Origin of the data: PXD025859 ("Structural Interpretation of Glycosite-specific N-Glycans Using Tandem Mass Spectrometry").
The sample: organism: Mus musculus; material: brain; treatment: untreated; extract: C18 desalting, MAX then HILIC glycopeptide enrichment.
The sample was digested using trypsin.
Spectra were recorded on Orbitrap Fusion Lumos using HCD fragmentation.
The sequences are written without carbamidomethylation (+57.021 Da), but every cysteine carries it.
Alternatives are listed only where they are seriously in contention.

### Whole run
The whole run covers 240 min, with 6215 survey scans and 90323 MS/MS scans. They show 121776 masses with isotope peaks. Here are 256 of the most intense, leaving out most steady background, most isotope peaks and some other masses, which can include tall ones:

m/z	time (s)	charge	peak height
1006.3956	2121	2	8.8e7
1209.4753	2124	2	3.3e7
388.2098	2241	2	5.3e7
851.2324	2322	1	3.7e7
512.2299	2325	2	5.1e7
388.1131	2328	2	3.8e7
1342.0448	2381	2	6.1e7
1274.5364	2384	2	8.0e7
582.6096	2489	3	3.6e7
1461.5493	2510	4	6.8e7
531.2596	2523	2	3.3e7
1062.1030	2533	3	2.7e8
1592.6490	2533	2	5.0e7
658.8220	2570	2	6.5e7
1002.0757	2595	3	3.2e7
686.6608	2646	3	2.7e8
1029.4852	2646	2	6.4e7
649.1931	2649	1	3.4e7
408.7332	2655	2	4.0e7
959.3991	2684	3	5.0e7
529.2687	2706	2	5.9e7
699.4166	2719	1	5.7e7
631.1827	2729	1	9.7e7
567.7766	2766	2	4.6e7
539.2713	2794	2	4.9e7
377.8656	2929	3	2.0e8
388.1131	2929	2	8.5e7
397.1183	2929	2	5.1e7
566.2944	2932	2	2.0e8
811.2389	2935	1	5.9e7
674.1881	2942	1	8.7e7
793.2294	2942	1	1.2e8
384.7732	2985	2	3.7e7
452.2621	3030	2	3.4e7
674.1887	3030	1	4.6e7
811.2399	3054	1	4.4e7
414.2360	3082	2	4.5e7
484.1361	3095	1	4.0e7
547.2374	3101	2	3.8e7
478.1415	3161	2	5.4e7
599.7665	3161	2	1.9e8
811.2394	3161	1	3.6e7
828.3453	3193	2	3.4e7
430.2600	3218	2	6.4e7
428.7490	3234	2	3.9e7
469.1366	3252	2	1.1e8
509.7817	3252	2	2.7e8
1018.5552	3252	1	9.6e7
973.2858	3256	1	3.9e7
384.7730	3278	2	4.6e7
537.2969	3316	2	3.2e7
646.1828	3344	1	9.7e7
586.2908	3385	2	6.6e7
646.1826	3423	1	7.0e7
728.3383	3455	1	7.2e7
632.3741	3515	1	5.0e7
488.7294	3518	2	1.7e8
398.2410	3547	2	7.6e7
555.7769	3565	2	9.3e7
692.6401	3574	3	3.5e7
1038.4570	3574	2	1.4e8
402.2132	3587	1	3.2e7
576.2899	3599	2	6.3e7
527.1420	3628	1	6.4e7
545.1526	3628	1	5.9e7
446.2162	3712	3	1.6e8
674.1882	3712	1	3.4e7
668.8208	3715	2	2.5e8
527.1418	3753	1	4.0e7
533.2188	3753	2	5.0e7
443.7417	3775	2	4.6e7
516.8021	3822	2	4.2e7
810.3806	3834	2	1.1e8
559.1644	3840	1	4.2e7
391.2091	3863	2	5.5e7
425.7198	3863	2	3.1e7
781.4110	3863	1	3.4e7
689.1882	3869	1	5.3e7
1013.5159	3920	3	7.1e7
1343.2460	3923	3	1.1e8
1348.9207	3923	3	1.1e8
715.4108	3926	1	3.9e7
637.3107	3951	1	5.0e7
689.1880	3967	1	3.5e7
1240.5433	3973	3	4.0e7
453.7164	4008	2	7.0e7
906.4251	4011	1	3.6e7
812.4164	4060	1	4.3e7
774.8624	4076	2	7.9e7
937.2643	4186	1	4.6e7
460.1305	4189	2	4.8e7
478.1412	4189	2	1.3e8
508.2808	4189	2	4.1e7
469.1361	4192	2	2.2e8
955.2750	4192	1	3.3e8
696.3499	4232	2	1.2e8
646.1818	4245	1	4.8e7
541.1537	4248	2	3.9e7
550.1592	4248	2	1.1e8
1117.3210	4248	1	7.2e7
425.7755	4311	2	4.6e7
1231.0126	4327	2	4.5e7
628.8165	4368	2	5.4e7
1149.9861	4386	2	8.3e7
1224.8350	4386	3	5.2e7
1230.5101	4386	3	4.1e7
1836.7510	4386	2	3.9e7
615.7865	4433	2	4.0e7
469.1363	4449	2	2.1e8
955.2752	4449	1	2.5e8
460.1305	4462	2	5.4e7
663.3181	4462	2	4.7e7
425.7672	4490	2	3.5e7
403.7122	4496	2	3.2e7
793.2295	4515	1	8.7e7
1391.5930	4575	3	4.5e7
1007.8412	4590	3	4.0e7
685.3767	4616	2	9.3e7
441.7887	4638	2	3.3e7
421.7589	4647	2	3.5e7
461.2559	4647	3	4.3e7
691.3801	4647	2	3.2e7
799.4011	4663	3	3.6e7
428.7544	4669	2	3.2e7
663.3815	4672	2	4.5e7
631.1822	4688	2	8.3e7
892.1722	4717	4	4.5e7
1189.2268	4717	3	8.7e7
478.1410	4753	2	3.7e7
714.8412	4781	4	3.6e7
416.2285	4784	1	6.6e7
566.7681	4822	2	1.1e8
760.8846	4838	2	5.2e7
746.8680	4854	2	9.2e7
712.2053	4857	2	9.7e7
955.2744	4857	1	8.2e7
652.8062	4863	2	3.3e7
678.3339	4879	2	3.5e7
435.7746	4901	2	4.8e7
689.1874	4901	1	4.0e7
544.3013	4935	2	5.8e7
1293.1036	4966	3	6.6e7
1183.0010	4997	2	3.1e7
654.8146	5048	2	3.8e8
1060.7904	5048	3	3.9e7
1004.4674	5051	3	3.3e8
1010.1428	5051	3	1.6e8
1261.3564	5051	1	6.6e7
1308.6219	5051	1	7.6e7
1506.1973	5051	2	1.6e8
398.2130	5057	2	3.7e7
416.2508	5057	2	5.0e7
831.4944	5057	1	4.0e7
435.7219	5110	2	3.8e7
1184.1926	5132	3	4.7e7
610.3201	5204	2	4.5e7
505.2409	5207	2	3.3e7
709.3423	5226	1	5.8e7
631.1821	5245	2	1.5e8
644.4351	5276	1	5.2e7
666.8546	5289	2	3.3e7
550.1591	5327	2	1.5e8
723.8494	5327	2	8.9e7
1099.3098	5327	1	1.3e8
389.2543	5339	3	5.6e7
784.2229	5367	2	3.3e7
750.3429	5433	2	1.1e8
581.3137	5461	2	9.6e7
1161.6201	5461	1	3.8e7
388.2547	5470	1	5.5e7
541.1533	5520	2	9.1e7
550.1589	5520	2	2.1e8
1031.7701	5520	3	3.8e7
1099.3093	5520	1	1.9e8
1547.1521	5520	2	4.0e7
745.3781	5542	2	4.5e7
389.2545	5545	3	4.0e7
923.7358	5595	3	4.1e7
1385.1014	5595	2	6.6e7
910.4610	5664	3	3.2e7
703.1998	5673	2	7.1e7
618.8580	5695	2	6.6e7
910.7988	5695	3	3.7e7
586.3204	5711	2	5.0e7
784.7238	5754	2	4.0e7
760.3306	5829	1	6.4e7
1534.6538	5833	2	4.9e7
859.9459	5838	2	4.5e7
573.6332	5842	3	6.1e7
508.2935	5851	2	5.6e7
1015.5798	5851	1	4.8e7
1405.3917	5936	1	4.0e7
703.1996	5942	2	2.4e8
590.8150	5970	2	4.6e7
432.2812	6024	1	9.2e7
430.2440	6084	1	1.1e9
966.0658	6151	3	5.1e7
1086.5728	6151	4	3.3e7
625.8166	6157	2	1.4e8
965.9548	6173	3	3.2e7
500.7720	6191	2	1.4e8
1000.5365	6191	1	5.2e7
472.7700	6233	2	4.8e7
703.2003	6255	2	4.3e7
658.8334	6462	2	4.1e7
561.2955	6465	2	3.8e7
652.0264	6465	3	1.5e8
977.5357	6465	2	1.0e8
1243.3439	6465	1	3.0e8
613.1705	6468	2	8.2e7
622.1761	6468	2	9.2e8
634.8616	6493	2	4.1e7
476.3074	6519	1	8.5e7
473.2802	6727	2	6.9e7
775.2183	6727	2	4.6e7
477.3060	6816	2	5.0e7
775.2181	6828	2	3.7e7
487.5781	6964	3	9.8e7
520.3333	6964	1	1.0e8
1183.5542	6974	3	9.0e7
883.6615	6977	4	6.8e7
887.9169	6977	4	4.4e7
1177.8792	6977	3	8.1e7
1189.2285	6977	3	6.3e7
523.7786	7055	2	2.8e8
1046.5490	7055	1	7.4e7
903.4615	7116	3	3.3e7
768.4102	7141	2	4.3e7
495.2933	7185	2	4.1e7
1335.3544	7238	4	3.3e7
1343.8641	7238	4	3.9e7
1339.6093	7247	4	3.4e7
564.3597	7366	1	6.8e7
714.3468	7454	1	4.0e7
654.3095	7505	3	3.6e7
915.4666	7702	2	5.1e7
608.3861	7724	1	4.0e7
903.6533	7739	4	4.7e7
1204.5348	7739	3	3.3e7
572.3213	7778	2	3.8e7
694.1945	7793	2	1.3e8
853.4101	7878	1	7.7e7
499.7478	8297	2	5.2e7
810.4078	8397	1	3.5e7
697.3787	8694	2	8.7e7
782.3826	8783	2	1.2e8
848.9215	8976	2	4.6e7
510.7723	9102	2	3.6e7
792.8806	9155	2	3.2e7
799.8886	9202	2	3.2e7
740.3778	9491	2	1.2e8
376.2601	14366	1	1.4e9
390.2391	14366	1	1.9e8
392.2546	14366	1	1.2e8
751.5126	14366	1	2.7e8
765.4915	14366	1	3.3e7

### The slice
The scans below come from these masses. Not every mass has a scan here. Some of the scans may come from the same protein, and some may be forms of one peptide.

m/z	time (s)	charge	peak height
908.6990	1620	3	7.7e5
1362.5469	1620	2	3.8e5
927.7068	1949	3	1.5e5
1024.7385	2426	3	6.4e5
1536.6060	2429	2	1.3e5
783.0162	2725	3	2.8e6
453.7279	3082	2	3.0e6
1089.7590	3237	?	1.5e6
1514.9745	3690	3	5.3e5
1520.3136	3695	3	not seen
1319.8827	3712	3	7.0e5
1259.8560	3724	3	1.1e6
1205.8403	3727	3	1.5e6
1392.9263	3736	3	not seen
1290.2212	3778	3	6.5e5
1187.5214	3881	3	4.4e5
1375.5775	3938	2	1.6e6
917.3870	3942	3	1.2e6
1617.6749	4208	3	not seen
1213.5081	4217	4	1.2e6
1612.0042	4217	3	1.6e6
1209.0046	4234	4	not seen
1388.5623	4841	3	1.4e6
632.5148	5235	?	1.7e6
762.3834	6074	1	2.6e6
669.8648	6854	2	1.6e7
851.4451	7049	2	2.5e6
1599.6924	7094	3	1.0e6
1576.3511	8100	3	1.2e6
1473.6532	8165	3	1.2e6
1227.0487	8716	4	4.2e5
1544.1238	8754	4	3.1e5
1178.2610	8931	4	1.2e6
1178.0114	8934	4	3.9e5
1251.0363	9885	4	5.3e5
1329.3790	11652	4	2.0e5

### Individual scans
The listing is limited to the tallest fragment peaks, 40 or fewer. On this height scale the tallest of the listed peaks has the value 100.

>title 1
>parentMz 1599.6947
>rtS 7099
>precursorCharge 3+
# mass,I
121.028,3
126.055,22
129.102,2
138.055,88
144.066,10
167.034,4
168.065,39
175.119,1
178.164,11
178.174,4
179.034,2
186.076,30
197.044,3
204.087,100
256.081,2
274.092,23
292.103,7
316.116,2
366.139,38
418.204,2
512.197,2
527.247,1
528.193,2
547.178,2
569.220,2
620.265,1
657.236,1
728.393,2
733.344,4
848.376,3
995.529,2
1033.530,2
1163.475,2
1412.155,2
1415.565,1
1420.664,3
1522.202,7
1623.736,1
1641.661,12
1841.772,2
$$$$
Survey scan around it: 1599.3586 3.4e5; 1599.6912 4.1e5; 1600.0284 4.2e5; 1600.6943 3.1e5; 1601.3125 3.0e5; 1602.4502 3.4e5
Ranking: {"TVNSLNVSAISIPEHDEADDISDENR carrying about 1956 Da of N-glycan of unsettled composition, taking the precursor as the M+1 isotope peak": 0.90}
Source protein: CD166 antigen (Alcam, Q61490)
Peak identities:
138.06  HexNAc fragment oxonium
144.07  HexNAc fragment oxonium
168.07  HexNAc-2H2O oxonium
175.12  y1
186.08  HexNAc-H2O oxonium
204.09  HexNAc oxonium
316.12  int. DEA
366.14  HexHexNAc oxonium
418.20  y3
512.20  HexHexNAcFuc oxonium
528.19  Hex2HexNAc oxonium
620.27  y5
728.39  b7
733.34  y6
848.38  y7
1163.48  y10
1415.57  y12
1420.66  Y0++
1522.20  Y1++
1623.74  Y2++
1641.66  y14
1841.77  y16

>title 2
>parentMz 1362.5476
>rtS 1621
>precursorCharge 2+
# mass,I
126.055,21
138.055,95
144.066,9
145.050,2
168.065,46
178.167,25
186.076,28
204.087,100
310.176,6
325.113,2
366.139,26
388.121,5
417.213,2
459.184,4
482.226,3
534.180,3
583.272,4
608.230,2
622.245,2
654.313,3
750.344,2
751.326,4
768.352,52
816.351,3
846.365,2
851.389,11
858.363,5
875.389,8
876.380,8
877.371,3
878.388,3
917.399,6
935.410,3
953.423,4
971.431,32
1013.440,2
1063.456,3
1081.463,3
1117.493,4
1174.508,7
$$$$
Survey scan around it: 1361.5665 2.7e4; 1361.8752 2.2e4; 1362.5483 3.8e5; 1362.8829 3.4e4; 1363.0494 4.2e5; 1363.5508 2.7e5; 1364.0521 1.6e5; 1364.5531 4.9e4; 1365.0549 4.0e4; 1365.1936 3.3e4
Ranking: {"NATGDYK plus an N-glycan near 1956 Da; its composition is open": 0.90}
Source protein: CD166 antigen (Alcam, Q61490)
Peak identities:
138.06  HexNAc fragment oxonium
144.07  HexNAc fragment oxonium
168.07  HexNAc-2H2O oxonium
186.08  HexNAc-H2O oxonium
204.09  HexNAc oxonium
310.18  y2
366.14  HexHexNAc oxonium
459.18  b5
482.23  y4
583.27  y5
622.25  b6
654.31  y6
768.35  Y0
971.43  Y1
1117.49  Y1+Fuc
1174.51  Y2

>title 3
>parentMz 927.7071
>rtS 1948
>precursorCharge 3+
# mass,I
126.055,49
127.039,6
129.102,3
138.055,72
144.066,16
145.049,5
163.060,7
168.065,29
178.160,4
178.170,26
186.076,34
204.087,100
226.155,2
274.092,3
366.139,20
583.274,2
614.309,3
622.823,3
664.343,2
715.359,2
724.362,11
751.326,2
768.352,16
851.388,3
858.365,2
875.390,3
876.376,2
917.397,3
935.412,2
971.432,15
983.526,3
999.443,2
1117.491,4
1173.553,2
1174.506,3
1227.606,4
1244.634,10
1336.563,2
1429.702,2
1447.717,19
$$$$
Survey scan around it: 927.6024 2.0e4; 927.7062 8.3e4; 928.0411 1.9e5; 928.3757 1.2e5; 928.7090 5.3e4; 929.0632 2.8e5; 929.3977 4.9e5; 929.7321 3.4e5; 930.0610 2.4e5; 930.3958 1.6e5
Ranking: no peptide assigned

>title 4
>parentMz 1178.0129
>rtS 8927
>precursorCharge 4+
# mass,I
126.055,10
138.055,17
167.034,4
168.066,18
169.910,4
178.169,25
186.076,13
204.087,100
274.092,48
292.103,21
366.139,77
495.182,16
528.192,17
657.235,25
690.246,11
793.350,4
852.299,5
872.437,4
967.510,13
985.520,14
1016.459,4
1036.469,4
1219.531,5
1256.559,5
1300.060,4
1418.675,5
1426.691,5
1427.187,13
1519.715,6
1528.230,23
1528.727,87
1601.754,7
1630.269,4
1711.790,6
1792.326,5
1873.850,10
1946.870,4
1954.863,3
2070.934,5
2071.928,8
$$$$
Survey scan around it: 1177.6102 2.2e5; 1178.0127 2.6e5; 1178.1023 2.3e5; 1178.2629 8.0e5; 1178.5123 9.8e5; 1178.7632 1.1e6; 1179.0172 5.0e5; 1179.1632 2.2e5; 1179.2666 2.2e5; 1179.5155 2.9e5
Ranking: unknown

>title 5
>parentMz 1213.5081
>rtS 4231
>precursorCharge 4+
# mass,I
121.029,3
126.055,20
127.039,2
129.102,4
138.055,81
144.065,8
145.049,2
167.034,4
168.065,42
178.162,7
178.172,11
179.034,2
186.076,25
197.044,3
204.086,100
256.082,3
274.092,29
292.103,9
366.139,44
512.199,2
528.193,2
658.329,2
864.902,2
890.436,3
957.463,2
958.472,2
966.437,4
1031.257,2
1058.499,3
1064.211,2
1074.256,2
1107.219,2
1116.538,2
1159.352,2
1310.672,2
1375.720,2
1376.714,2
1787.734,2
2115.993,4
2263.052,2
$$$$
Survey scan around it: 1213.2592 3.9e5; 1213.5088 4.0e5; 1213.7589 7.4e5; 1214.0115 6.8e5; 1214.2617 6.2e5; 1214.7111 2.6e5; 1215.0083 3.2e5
Ranking: unknown

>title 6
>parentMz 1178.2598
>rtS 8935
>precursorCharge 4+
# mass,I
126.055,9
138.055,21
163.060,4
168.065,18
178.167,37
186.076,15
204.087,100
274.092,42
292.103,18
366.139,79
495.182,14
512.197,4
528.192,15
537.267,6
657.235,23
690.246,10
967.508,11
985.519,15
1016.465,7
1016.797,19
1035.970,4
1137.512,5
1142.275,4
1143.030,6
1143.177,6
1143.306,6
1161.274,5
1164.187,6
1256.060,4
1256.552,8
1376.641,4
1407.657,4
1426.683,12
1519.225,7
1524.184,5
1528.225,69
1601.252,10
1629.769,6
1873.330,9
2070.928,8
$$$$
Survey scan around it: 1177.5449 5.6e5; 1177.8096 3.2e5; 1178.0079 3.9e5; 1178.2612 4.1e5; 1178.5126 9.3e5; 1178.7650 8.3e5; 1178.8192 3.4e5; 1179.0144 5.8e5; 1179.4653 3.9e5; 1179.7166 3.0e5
Ranking: none found

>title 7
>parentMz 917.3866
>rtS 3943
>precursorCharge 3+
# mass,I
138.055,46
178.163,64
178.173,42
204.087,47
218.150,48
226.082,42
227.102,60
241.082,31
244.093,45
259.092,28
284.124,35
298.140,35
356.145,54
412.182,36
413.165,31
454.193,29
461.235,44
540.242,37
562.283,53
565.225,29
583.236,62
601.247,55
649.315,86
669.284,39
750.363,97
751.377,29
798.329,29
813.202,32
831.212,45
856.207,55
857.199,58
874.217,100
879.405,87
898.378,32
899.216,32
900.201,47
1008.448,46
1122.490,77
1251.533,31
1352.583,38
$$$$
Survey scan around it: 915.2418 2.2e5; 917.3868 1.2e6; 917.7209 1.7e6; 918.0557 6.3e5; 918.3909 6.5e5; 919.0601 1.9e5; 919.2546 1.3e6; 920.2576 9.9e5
Ranking: {"TSGPEEPAENQEETENEETSTNEAK": 0.99}
Source protein: Endoplasmic reticulum junction formation protein lunapark (Lnpk, Q7TQ95)
Peak identities:
218.15  y2
226.08  int. EN-H2O
227.10  int. PE
241.08  int. EE-H2O
244.09  int. EN
259.09  int. EE
284.12  int. GPE
298.14  int. EPA
356.15  int. PEE
412.18  int. PAEN
413.17  int. GPEE
454.19  b5-H2O
461.24  y4
540.24  int. PAENQ
562.28  y5
583.24  b6-H2O
601.25  b6
649.32  y6
669.28  int. PAENQE
750.36  y7
879.41  y8
898.38  b9
1008.45  y9
1122.49  y10
1251.53  y11
1352.58  y12

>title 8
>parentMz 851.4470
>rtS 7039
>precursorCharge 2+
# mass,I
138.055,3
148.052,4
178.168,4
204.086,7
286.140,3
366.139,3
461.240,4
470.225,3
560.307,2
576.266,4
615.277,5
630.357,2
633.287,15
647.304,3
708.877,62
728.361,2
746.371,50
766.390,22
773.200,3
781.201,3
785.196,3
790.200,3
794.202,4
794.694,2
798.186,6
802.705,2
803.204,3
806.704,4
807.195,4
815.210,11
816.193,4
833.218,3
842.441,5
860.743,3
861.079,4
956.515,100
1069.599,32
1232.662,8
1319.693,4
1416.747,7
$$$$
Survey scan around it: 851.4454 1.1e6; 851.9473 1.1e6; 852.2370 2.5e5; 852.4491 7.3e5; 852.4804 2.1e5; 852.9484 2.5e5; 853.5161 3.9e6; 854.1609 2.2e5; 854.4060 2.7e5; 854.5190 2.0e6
Ranking: {"VADPSYLPTQQDVLR": 0.99}
Source protein: Guanine nucleotide-binding protein G(q) subunit alpha (Gnaq, P21279)
Peak identities:
286.14  b3
461.24  int. PSYL
470.23  b5
615.28  b6-H2O
630.36  y5
633.29  b6
708.88  y12++
728.36  b7-H2O
746.37  b7
766.39  y13++
842.44  prec-H2O++
956.52  y8
1069.60  y9
1232.66  y10
1319.69  y11
1416.75  y12

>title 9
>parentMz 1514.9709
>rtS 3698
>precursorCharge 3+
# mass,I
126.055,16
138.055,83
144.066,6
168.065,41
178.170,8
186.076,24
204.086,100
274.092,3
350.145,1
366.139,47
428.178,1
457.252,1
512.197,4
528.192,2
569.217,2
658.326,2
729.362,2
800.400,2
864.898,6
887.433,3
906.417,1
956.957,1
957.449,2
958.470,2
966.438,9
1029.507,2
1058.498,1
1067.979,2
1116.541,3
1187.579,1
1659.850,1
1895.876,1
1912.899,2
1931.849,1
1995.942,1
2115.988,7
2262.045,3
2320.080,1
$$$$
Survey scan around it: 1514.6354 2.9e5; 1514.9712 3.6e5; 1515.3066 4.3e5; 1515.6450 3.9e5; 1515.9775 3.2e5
Ranking: {"ALPGGTDNASAASAAGGSGPQR with an N-glycan of about 2629 Da, composition not settled, taking the precursor as the M+1 isotope peak": 0.90}
Source protein: Neuronal pentraxin receptor (Nptxr, Q99J85)
Peak identities:
138.06  HexNAc fragment oxonium
144.07  HexNAc fragment oxonium
168.07  HexNAc-2H2O oxonium
186.08  HexNAc-H2O oxonium
204.09  HexNAc oxonium
366.14  HexHexNAc oxonium
428.18  int. PGGTD
457.25  y4
512.20  HexHexNAcFuc oxonium
528.19  Hex2HexNAc oxonium
658.33  y7
729.36  y8
800.40  y9
864.90  y20++
887.43  y10
956.96  Y0++
958.47  y11
1029.51  y12
1058.50  Y1++
1116.54  y13
1187.58  y14
1912.90  Y0
2115.99  Y1
2262.05  Y1+Fuc

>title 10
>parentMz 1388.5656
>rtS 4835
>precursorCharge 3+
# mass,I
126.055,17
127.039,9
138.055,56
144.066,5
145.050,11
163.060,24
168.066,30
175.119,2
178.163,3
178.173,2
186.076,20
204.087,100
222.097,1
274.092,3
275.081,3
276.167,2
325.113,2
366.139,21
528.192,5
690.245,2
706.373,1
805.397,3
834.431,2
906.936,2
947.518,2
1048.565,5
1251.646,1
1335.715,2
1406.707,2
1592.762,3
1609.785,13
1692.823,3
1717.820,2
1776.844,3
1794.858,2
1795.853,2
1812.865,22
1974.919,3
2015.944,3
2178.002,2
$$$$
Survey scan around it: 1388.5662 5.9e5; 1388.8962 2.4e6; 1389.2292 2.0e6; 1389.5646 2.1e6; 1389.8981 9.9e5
Ranking: {"NCSSITLQNITR with an N-glycan of about 2757 Da, composition not settled": 0.90}
Source protein: Dystroglycan 1 (Dag1, Q62165)
Peak identities:
138.06  HexNAc fragment oxonium
144.07  HexNAc fragment oxonium
168.07  HexNAc-2H2O oxonium
175.12  y1
186.08  HexNAc-H2O oxonium
204.09  HexNAc oxonium
274.09  NeuAc-H2O oxonium
275.08  b2
276.17  y2
366.14  HexHexNAc oxonium
528.19  Hex2HexNAc oxonium
805.40  Y1++
906.94  Y2++
1406.71  Y0
1609.79  Y1
1812.87  Y2
1974.92  Y3

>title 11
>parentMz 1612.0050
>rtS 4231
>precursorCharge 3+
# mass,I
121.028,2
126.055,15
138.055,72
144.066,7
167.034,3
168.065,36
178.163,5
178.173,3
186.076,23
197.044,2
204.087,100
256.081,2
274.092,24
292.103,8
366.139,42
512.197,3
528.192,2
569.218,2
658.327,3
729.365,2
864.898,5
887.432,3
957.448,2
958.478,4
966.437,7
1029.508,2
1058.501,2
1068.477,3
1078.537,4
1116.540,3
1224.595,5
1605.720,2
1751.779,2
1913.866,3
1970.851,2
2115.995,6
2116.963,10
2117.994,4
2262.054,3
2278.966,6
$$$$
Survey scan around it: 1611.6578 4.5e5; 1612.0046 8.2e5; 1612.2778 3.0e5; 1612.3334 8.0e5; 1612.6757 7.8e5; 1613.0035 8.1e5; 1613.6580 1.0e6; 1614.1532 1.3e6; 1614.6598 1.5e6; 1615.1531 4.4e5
Ranking: {"ALPGGTDNASAASAAGGSGPQR, glycosylated (about 2920 Da of glycan, composition uncertain), taking the precursor as the M+1 isotope peak": 0.90}
Source protein: Neuronal pentraxin receptor (Nptxr, Q99J85)
Peak identities:
138.06  HexNAc fragment oxonium
144.07  HexNAc fragment oxonium
168.07  HexNAc-2H2O oxonium
186.08  HexNAc-H2O oxonium
204.09  HexNAc oxonium
274.09  NeuAc-H2O oxonium
292.10  NeuAc oxonium
366.14  HexHexNAc oxonium
512.20  HexHexNAcFuc oxonium
528.19  Hex2HexNAc oxonium
658.33  y7
729.37  y8
864.90  y20++
887.43  y10
958.48  y11
1029.51  y12
1058.50  Y1++
1116.54  y13
2116.00  Y1
2262.05  Y1+Fuc

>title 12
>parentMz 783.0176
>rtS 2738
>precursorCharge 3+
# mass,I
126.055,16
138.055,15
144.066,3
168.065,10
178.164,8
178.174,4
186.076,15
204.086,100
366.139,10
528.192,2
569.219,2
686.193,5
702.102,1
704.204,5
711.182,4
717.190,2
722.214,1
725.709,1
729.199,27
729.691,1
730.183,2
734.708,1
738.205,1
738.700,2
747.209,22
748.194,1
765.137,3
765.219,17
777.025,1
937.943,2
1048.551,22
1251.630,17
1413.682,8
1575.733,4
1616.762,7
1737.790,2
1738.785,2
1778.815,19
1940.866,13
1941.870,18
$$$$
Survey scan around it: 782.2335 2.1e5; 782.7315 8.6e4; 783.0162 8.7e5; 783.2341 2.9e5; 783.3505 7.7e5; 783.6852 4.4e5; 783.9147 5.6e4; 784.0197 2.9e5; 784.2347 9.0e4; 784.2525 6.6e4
Ranking: unidentified

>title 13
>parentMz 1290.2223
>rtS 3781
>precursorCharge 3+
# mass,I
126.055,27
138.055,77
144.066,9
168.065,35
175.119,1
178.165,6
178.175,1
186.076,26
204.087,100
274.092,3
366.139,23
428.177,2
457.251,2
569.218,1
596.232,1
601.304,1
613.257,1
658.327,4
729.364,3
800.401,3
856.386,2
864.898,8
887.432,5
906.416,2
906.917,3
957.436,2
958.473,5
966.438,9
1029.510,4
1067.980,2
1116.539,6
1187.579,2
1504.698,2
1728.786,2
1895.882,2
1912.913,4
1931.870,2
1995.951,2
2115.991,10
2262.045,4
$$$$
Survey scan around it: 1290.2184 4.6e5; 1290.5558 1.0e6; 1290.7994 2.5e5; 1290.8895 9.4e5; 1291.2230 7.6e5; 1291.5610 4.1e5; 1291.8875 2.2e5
Ranking: {"ALPGGTDNASAASAAGGSGPQR plus an N-glycan near 1956 Da; its composition is open": 0.90}
Source protein: Neuronal pentraxin receptor (Nptxr, Q99J85)
Peak identities:
138.06  HexNAc fragment oxonium
144.07  HexNAc fragment oxonium
168.07  HexNAc-2H2O oxonium
175.12  y1
186.08  HexNAc-H2O oxonium
204.09  HexNAc oxonium
366.14  HexHexNAc oxonium
428.18  int. PGGTD
457.25  y4
601.30  y6
658.33  y7
729.36  y8
800.40  y9
856.39  y20-NH3++
864.90  y20++
887.43  y10
958.47  y11
1029.51  y12
1116.54  y13
1187.58  y14
1728.79  y20
1912.91  Y0
2115.99  Y1
2262.05  Y1+Fuc

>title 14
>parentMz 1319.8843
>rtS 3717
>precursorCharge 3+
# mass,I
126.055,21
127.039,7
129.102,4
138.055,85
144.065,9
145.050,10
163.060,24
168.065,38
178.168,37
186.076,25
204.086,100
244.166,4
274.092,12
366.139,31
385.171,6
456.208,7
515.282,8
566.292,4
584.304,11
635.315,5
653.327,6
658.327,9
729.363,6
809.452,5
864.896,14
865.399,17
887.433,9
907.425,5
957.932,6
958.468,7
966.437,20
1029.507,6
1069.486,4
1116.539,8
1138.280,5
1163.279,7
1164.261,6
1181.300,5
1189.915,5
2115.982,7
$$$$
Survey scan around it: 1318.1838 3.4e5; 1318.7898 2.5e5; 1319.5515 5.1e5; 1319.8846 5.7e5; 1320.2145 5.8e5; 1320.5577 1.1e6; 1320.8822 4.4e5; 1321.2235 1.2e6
Ranking: unassigned

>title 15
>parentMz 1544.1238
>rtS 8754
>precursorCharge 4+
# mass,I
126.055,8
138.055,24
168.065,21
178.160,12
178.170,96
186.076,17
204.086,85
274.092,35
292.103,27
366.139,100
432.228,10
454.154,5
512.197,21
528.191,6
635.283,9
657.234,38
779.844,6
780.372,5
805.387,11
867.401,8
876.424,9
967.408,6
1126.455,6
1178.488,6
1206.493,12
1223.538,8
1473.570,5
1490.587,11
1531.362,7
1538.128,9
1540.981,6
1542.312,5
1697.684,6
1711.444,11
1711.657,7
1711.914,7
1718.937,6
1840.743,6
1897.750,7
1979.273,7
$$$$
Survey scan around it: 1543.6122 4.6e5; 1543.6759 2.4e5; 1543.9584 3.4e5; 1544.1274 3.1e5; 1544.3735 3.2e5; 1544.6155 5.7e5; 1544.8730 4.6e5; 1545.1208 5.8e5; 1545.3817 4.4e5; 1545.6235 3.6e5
Ranking: not identified

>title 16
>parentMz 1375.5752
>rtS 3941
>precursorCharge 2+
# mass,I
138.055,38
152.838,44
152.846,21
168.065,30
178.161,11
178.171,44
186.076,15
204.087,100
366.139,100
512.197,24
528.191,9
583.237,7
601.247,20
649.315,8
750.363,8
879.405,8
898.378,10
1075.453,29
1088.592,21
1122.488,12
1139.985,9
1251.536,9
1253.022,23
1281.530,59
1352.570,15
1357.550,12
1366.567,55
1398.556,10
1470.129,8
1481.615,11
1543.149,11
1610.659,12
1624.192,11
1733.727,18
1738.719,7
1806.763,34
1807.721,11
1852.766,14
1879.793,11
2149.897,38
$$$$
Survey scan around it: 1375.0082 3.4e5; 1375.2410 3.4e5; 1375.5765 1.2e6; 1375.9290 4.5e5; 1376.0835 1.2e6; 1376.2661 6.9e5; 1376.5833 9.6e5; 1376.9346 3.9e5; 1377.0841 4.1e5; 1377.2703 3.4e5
Same neutral mass as scan 7, at another charge and at about the same time. The peaks in common include that scan's b6, b9, y6, y7, y8, y10, y11 and y12.
Ranking: {"TSGPEEPAENQEETENEETSTNEAK": 0.99}
Source protein: Endoplasmic reticulum junction formation protein lunapark (Lnpk, Q7TQ95)
Peak identities:
583.24  b6-H2O
601.25  b6
649.32  y6
750.36  y7
879.41  y8
898.38  b9
1075.45  y19++
1122.49  y10
1139.99  y20++
1251.54  y11
1253.02  y22++
1281.53  y23++
1352.57  y12
1366.57  prec-H2O++
1398.56  b13
1481.62  y13
1610.66  y14
1738.72  y15
1852.77  y16
2149.90  y19

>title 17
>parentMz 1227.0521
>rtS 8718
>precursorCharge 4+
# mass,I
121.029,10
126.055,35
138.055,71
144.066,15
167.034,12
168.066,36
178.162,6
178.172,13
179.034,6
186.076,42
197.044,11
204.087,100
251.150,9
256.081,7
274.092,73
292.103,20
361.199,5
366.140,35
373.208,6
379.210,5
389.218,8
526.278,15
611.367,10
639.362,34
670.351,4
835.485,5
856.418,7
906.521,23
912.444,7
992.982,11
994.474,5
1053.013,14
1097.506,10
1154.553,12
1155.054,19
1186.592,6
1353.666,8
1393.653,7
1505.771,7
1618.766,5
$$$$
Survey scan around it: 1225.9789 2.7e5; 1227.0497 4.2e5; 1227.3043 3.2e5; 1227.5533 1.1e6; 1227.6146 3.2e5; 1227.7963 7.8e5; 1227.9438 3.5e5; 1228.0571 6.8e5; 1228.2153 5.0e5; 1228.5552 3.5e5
Ranking: unknown

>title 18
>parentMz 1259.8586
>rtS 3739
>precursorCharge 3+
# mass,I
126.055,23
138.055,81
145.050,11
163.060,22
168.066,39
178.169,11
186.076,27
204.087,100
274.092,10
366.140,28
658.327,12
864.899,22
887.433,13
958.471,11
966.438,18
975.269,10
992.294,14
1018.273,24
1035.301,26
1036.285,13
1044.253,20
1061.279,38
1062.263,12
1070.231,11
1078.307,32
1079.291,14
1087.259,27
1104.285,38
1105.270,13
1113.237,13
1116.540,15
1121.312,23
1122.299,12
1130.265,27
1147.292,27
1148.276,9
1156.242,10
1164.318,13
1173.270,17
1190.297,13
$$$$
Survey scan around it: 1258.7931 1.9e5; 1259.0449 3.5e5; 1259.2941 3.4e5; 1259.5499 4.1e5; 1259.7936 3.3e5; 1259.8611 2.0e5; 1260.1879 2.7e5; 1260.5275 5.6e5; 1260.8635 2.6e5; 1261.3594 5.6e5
Ranking: no peptide assigned

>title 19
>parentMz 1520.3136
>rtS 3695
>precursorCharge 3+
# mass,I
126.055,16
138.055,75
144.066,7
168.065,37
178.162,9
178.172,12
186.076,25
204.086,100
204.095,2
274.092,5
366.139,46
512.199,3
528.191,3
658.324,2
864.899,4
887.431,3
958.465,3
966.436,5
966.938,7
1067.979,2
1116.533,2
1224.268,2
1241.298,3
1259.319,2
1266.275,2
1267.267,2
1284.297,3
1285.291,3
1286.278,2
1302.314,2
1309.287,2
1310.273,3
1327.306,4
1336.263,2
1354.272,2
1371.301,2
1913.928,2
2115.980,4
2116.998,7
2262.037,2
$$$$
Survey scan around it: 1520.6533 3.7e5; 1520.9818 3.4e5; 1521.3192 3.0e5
Ranking: {"ALPGGTDNASAASAAGGSGPQR with an N-glycan of about 2645 Da, composition not settled, taking the precursor as the M+1 isotope peak": 0.90}
Source protein: Neuronal pentraxin receptor (Nptxr, Q99J85)
Peak identities:
138.06  HexNAc fragment oxonium
144.07  HexNAc fragment oxonium
168.07  HexNAc-2H2O oxonium
186.08  HexNAc-H2O oxonium
204.09  HexNAc oxonium
366.14  HexHexNAc oxonium
512.20  HexHexNAcFuc oxonium
528.19  Hex2HexNAc oxonium
658.32  y7
864.90  y20++
887.43  y10
958.47  y11
1116.53  y13
2115.98  Y1
2117.00  Y1 isotope
2262.04  Y1+Fuc

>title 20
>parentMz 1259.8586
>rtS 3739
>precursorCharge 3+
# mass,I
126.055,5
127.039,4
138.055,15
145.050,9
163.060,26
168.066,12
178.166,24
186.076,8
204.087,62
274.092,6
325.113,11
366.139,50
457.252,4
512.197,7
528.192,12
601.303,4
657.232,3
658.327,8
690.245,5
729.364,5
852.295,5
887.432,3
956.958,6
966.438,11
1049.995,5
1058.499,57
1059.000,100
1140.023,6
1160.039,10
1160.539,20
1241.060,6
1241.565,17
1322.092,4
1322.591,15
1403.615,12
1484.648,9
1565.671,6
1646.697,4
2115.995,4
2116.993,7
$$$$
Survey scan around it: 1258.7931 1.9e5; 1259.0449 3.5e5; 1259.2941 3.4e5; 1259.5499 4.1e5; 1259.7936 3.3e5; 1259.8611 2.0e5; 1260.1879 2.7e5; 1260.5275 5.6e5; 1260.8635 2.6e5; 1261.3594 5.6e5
Ranking: {"ALPGGTDNASAASAAGGSGPQR with an N-glycan of about 1865 Da, composition not settled": 0.90}
Source protein: Neuronal pentraxin receptor (Nptxr, Q99J85)
Peak identities:
138.06  HexNAc fragment oxonium
168.07  HexNAc-2H2O oxonium
186.08  HexNAc-H2O oxonium
204.09  HexNAc oxonium
366.14  HexHexNAc oxonium
457.25  y4
528.19  Hex2HexNAc oxonium
601.30  y6
658.33  y7
729.36  y8
887.43  y10
956.96  Y0++
1058.50  Y1++
1059.00  Y1++ isotope
1160.04  Y2++
1160.54  Y2++ isotope
1241.06  Y3++
1241.57  Y3++ isotope
1322.09  Y4++
2116.00  Y1
2116.99  Y1 isotope

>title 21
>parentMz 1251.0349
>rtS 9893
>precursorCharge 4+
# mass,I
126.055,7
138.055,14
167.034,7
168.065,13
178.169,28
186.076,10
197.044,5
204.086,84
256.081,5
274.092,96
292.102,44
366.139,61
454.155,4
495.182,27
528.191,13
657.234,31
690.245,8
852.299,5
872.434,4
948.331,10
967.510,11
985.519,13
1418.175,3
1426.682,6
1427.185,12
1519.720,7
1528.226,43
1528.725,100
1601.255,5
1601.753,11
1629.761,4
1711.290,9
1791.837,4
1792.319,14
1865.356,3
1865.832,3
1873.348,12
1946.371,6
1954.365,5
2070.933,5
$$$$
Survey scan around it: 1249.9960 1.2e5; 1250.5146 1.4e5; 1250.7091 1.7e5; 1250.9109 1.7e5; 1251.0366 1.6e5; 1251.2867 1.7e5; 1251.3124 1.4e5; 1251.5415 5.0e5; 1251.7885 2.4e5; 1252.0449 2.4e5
Ranking: unidentified

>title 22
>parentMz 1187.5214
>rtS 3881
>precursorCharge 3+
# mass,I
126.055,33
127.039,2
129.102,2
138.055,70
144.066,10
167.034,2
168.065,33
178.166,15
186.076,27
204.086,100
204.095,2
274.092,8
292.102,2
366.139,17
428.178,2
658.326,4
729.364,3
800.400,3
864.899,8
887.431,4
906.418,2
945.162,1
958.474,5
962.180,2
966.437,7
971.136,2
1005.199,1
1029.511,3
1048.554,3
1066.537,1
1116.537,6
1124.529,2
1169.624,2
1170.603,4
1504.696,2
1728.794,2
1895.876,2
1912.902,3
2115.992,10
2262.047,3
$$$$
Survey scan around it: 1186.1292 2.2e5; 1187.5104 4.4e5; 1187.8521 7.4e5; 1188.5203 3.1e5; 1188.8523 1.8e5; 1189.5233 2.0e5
Ranking: {"ALPGGTDNASAASAAGGSGPQR plus an N-glycan near 1648 Da; its composition is open": 0.90}
Source protein: Neuronal pentraxin receptor (Nptxr, Q99J85)
Peak identities:
138.06  HexNAc fragment oxonium
144.07  HexNAc fragment oxonium
168.07  HexNAc-2H2O oxonium
186.08  HexNAc-H2O oxonium
204.09  HexNAc oxonium
366.14  HexHexNAc oxonium
428.18  int. PGGTD
658.33  y7
729.36  y8
800.40  y9
864.90  y20++
887.43  y10
958.47  y11
1029.51  y12
1116.54  y13
1728.79  y20
1912.90  Y0
2115.99  Y1
2262.05  Y1+Fuc

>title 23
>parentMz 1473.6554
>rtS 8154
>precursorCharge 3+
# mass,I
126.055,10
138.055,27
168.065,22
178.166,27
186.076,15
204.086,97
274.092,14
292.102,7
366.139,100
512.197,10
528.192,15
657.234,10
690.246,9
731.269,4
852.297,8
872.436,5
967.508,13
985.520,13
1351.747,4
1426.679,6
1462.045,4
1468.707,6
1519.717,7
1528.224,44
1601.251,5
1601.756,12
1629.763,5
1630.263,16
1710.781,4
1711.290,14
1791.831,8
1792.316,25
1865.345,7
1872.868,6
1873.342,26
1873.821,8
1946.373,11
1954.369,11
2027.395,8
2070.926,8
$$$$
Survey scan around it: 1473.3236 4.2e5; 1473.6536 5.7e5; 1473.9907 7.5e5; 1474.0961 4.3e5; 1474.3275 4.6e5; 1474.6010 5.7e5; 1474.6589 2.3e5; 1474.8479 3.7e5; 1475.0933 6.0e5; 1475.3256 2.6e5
Ranking: no peptide assigned

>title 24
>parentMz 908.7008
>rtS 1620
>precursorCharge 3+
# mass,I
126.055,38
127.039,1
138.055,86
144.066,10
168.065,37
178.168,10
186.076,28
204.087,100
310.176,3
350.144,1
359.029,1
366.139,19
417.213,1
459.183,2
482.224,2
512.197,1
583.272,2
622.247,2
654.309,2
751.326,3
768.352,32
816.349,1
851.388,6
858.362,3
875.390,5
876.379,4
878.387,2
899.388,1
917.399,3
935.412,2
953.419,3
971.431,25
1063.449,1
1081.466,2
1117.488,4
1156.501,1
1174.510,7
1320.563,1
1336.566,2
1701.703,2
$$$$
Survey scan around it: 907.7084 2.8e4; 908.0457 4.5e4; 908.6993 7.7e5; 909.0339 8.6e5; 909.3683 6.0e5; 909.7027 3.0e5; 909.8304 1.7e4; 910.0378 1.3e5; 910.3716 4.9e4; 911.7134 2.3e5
Ranking: {"NATGDYK with an N-glycan of about 1956 Da, composition not settled": 0.90}
Source protein: CD166 antigen (Alcam, Q61490)
Peak identities:
138.06  HexNAc fragment oxonium
144.07  HexNAc fragment oxonium
168.07  HexNAc-2H2O oxonium
186.08  HexNAc-H2O oxonium
204.09  HexNAc oxonium
310.18  y2
366.14  HexHexNAc oxonium
459.18  b5
482.22  y4
512.20  HexHexNAcFuc oxonium
583.27  y5
622.25  b6
654.31  y6
768.35  Y0
971.43  Y1
1117.49  Y1+Fuc
1174.51  Y2
1320.56  Y2+Fuc
1336.57  Y3

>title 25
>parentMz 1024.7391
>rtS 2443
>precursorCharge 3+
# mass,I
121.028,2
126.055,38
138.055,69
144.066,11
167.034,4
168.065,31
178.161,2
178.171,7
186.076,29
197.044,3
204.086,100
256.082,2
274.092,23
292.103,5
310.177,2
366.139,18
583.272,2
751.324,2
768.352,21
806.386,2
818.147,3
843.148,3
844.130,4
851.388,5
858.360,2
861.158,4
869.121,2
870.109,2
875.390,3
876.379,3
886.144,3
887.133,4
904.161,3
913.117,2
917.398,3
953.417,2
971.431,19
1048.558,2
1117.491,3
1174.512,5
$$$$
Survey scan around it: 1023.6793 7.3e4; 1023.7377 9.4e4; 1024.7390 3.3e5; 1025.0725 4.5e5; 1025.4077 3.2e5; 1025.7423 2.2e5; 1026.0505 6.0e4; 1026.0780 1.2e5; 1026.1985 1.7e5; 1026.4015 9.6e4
Ranking: {"N[+2303.8409]ATGDYK": 0.90}
Source protein: CD166 antigen (Alcam, Q61490)
Peak identities:
138.06  HexNAc fragment oxonium
144.07  HexNAc fragment oxonium
168.07  HexNAc-2H2O oxonium
186.08  HexNAc-H2O oxonium
204.09  HexNAc oxonium
274.09  NeuAc-H2O oxonium
292.10  NeuAc oxonium
310.18  y2
366.14  HexHexNAc oxonium
583.27  y5
768.35  Y0
971.43  Y1
1117.49  Y1+Fuc
1174.51  Y2

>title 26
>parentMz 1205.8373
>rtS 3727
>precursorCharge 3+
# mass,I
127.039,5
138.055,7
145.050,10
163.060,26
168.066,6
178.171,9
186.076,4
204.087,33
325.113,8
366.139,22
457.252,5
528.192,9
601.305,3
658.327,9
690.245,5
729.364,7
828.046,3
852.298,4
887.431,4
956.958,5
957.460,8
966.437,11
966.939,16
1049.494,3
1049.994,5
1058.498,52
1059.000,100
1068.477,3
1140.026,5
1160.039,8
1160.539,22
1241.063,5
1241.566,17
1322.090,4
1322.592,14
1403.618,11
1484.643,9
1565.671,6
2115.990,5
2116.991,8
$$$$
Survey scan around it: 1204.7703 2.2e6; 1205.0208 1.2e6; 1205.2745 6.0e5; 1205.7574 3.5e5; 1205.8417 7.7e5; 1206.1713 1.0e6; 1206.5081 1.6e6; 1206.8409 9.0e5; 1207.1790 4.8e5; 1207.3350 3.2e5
Ranking: {"ALPGGTDN[+1702.5813]ASAASAAGGSGPQR": 0.90}
Source protein: Neuronal pentraxin receptor (Nptxr, Q99J85)
Peak identities:
138.06  HexNAc fragment oxonium
168.07  HexNAc-2H2O oxonium
186.08  HexNAc-H2O oxonium
204.09  HexNAc oxonium
366.14  HexHexNAc oxonium
457.25  y4
528.19  Hex2HexNAc oxonium
601.31  y6
658.33  y7
729.36  y8
887.43  y10
956.96  Y0++
957.46  Y0++ isotope
1058.50  Y1++
1059.00  Y1++ isotope
1160.04  Y2++
1160.54  Y2++ isotope
1241.06  Y3++
1322.09  Y4++
2115.99  Y1
2116.99  Y1 isotope

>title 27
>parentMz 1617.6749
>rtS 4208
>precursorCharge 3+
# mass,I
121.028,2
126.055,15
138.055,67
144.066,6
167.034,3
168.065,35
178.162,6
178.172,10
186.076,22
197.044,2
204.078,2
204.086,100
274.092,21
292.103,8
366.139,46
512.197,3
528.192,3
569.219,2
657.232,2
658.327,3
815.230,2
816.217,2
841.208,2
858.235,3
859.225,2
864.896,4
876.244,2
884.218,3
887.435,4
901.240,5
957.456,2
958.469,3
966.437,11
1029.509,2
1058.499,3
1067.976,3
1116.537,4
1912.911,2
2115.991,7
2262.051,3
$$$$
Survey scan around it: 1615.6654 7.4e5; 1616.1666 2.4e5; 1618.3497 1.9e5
Ranking: {"ALPGGTDNASAASAAGGSGPQR carrying about 2936 Da of N-glycan of unsettled composition, taking the precursor as the M+2 isotope peak": 0.90}
Source protein: Neuronal pentraxin receptor (Nptxr, Q99J85)
Peak identities:
138.06  HexNAc fragment oxonium
144.07  HexNAc fragment oxonium
168.07  HexNAc-2H2O oxonium
186.08  HexNAc-H2O oxonium
204.09  HexNAc oxonium
274.09  NeuAc-H2O oxonium
292.10  NeuAc oxonium
366.14  HexHexNAc oxonium
512.20  HexHexNAcFuc oxonium
528.19  Hex2HexNAc oxonium
657.23  HexHexNAcNeuAc oxonium
658.33  y7
864.90  y20++
887.44  y10
958.47  y11
1029.51  y12
1058.50  Y1++
1116.54  y13
1912.91  Y0
2115.99  Y1
2262.05  Y1+Fuc

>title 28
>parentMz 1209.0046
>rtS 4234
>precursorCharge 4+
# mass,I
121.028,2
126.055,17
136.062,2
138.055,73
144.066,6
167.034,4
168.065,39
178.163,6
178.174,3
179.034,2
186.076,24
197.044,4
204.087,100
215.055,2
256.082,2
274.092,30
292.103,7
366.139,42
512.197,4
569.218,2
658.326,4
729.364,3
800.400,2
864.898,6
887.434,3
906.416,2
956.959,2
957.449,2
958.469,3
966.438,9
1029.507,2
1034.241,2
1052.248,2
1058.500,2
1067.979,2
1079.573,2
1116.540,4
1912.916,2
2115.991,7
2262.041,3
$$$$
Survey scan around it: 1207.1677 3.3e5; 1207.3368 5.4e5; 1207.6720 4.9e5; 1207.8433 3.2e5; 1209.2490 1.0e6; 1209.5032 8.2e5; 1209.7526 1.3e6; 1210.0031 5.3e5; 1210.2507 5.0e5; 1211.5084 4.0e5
Ranking: {"ALPGGTDNASAASAAGGSGPQR, glycosylated (about 2920 Da of glycan, composition uncertain)": 0.90}
Source protein: Neuronal pentraxin receptor (Nptxr, Q99J85)
Peak identities:
138.06  HexNAc fragment oxonium
144.07  HexNAc fragment oxonium
168.07  HexNAc-2H2O oxonium
186.08  HexNAc-H2O oxonium
204.09  HexNAc oxonium
274.09  NeuAc-H2O oxonium
292.10  NeuAc oxonium
366.14  HexHexNAc oxonium
512.20  HexHexNAcFuc oxonium
658.33  y7
729.36  y8
800.40  y9
864.90  y20++
887.43  y10
956.96  Y0++
958.47  y11
1029.51  y12
1058.50  Y1++
1116.54  y13
1912.92  Y0
2115.99  Y1
2262.04  Y1+Fuc

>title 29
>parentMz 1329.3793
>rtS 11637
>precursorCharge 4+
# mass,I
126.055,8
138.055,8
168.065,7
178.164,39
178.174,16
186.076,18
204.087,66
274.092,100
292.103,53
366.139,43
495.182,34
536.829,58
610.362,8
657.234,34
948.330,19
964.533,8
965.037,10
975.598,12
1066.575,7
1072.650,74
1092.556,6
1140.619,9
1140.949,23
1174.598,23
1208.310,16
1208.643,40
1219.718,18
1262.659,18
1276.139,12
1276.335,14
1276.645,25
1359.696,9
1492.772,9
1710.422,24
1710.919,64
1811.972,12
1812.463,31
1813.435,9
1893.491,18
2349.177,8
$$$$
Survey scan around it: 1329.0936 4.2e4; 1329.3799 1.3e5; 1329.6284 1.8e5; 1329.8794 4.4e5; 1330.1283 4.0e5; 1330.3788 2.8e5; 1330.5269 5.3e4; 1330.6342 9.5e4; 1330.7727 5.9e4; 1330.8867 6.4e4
Ranking: no peptide assigned

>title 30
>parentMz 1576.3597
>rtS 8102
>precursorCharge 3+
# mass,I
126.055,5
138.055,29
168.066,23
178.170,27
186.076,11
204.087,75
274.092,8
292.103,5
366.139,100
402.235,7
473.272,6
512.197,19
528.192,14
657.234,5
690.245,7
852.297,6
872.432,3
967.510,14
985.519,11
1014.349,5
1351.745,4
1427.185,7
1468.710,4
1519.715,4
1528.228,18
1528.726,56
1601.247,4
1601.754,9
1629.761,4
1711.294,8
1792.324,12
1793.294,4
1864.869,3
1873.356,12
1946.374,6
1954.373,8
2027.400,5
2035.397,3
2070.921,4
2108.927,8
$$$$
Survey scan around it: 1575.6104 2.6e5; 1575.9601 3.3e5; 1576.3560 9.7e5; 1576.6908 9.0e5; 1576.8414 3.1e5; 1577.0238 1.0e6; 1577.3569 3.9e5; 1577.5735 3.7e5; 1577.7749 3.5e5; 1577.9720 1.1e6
Ranking: unassigned

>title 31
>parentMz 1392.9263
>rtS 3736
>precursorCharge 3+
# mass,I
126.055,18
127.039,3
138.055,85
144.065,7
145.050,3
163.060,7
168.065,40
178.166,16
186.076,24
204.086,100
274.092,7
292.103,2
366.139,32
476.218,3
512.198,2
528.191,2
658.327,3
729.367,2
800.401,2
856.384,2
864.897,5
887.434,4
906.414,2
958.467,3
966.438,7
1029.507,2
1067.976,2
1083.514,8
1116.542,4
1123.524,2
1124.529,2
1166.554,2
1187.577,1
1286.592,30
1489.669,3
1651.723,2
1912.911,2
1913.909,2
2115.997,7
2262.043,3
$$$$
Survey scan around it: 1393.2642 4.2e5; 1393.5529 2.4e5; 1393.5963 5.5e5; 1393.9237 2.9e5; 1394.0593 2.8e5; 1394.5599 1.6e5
Ranking: {"ALPGGTDNASAASAAGGSGPQR, glycosylated (about 2264 Da of glycan, composition uncertain)": 0.90}
Source protein: Neuronal pentraxin receptor (Nptxr, Q99J85)
Peak identities:
138.06  HexNAc fragment oxonium
144.07  HexNAc fragment oxonium
168.07  HexNAc-2H2O oxonium
186.08  HexNAc-H2O oxonium
204.09  HexNAc oxonium
366.14  HexHexNAc oxonium
512.20  HexHexNAcFuc oxonium
528.19  Hex2HexNAc oxonium
658.33  y7
729.37  y8
800.40  y9
856.38  y20-NH3++
864.90  y20++
887.43  y10
958.47  y11
1029.51  y12
1116.54  y13
1166.55  b14-H2O
1187.58  y14
1912.91  Y0
1913.91  Y0 isotope
2116.00  Y1
2262.04  Y1+Fuc

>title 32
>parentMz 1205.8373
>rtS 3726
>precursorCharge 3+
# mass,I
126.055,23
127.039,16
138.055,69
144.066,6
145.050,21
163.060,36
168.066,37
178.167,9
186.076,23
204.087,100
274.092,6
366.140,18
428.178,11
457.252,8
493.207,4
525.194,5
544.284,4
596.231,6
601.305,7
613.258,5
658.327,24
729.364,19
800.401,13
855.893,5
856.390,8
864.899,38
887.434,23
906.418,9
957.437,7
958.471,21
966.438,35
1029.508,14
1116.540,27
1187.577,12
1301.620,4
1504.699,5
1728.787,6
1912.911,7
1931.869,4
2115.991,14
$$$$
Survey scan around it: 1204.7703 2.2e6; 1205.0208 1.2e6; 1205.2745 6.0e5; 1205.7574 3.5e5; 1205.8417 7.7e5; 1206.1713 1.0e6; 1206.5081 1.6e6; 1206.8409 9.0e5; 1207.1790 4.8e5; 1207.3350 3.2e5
Ranking: {"ALPGGTDNASAASAAGGSGPQR with an N-glycan of about 1703 Da, composition not settled": 0.90}
Source protein: Neuronal pentraxin receptor (Nptxr, Q99J85)
Peak identities:
138.06  HexNAc fragment oxonium
144.07  HexNAc fragment oxonium
168.07  HexNAc-2H2O oxonium
186.08  HexNAc-H2O oxonium
204.09  HexNAc oxonium
366.14  HexHexNAc oxonium
428.18  int. PGGTD
457.25  y4
544.28  y5
601.31  y6
658.33  y7
729.36  y8
800.40  y9
855.89  y20-H2O++
856.39  y20-NH3++
864.90  y20++
887.43  y10
958.47  y11
1029.51  y12
1116.54  y13
1187.58  y14
1301.62  y15
1728.79  y20
1912.91  Y0
2115.99  Y1

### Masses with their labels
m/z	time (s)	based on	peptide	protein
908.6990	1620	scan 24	NATGDYK plus an N-glycan near 1956 Da; its composition is open	Alcam
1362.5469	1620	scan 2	NATGDYK plus an N-glycan near 1956 Da; its composition is open	Alcam
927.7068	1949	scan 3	not assigned	-
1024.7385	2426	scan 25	N[+2303.8409]ATGDYK	Alcam
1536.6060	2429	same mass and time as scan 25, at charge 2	N[+2303.8409]ATGDYK	Alcam
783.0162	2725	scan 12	not assigned	-
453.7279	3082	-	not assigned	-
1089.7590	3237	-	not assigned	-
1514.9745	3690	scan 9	ALPGGTDNASAASAAGGSGPQR with an N-glycan of about 2629 Da, composition not settled, taking the precursor as the M+1 isotope peak	Nptxr
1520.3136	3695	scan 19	ALPGGTDNASAASAAGGSGPQR with an N-glycan of about 2645 Da, composition not settled, taking the precursor as the M+1 isotope peak	Nptxr
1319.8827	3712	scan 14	not assigned	-
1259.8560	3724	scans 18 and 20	ALPGGTDNASAASAAGGSGPQR plus an N-glycan near 1865 Da; its composition is open	Nptxr
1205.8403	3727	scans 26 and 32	ALPGGTDN[+1702.5813]ASAASAAGGSGPQR	Nptxr
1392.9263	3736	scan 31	ALPGGTDNASAASAAGGSGPQR, glycosylated (about 2264 Da of glycan, composition uncertain)	Nptxr
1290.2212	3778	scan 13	ALPGGTDNASAASAAGGSGPQR plus an N-glycan near 1956 Da; its composition is open	Nptxr
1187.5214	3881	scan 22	ALPGGTDNASAASAAGGSGPQR, glycosylated (about 1648 Da of glycan, composition uncertain)	Nptxr
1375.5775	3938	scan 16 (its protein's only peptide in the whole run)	TSGPEEPAENQEETENEETSTNEAK	Lnpk (rests on one peptide)
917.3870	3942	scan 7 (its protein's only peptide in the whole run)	TSGPEEPAENQEETENEETSTNEAK	Lnpk (rests on one peptide)
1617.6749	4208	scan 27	ALPGGTDNASAASAAGGSGPQR, glycosylated (about 2936 Da of glycan, composition uncertain), taking the precursor as the M+2 isotope peak	Nptxr
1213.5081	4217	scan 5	not assigned	-
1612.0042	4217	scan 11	ALPGGTDNASAASAAGGSGPQR plus an N-glycan near 2920 Da; its composition is open, taking the precursor as the M+1 isotope peak	Nptxr
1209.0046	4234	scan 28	ALPGGTDNASAASAAGGSGPQR with an N-glycan of about 2920 Da, composition not settled	Nptxr
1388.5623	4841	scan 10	NCSSITLQNITR with an N-glycan of about 2757 Da, composition not settled	Dag1
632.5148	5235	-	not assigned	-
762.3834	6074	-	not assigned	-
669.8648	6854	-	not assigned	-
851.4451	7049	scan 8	VADPSYLPTQQDVLR	Gnaq
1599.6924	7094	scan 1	TVNSLNVSAISIPEHDEADDISDENR, glycosylated (about 1956 Da of glycan, composition uncertain), taking the precursor as the M+1 isotope peak	Alcam
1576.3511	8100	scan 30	not assigned	-
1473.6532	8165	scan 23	not assigned	-
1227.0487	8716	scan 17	not assigned	-
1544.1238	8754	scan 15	not assigned	-
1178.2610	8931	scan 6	not assigned	-
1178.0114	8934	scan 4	not assigned	-
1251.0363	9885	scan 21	not assigned	-
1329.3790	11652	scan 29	not assigned	-

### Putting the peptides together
- Scans 1, 2, 24 and 25: 2 peptides of CD166 antigen (Alcam, Q61490). These scans cover residues 306-312 and 494-519 of its 583 residues.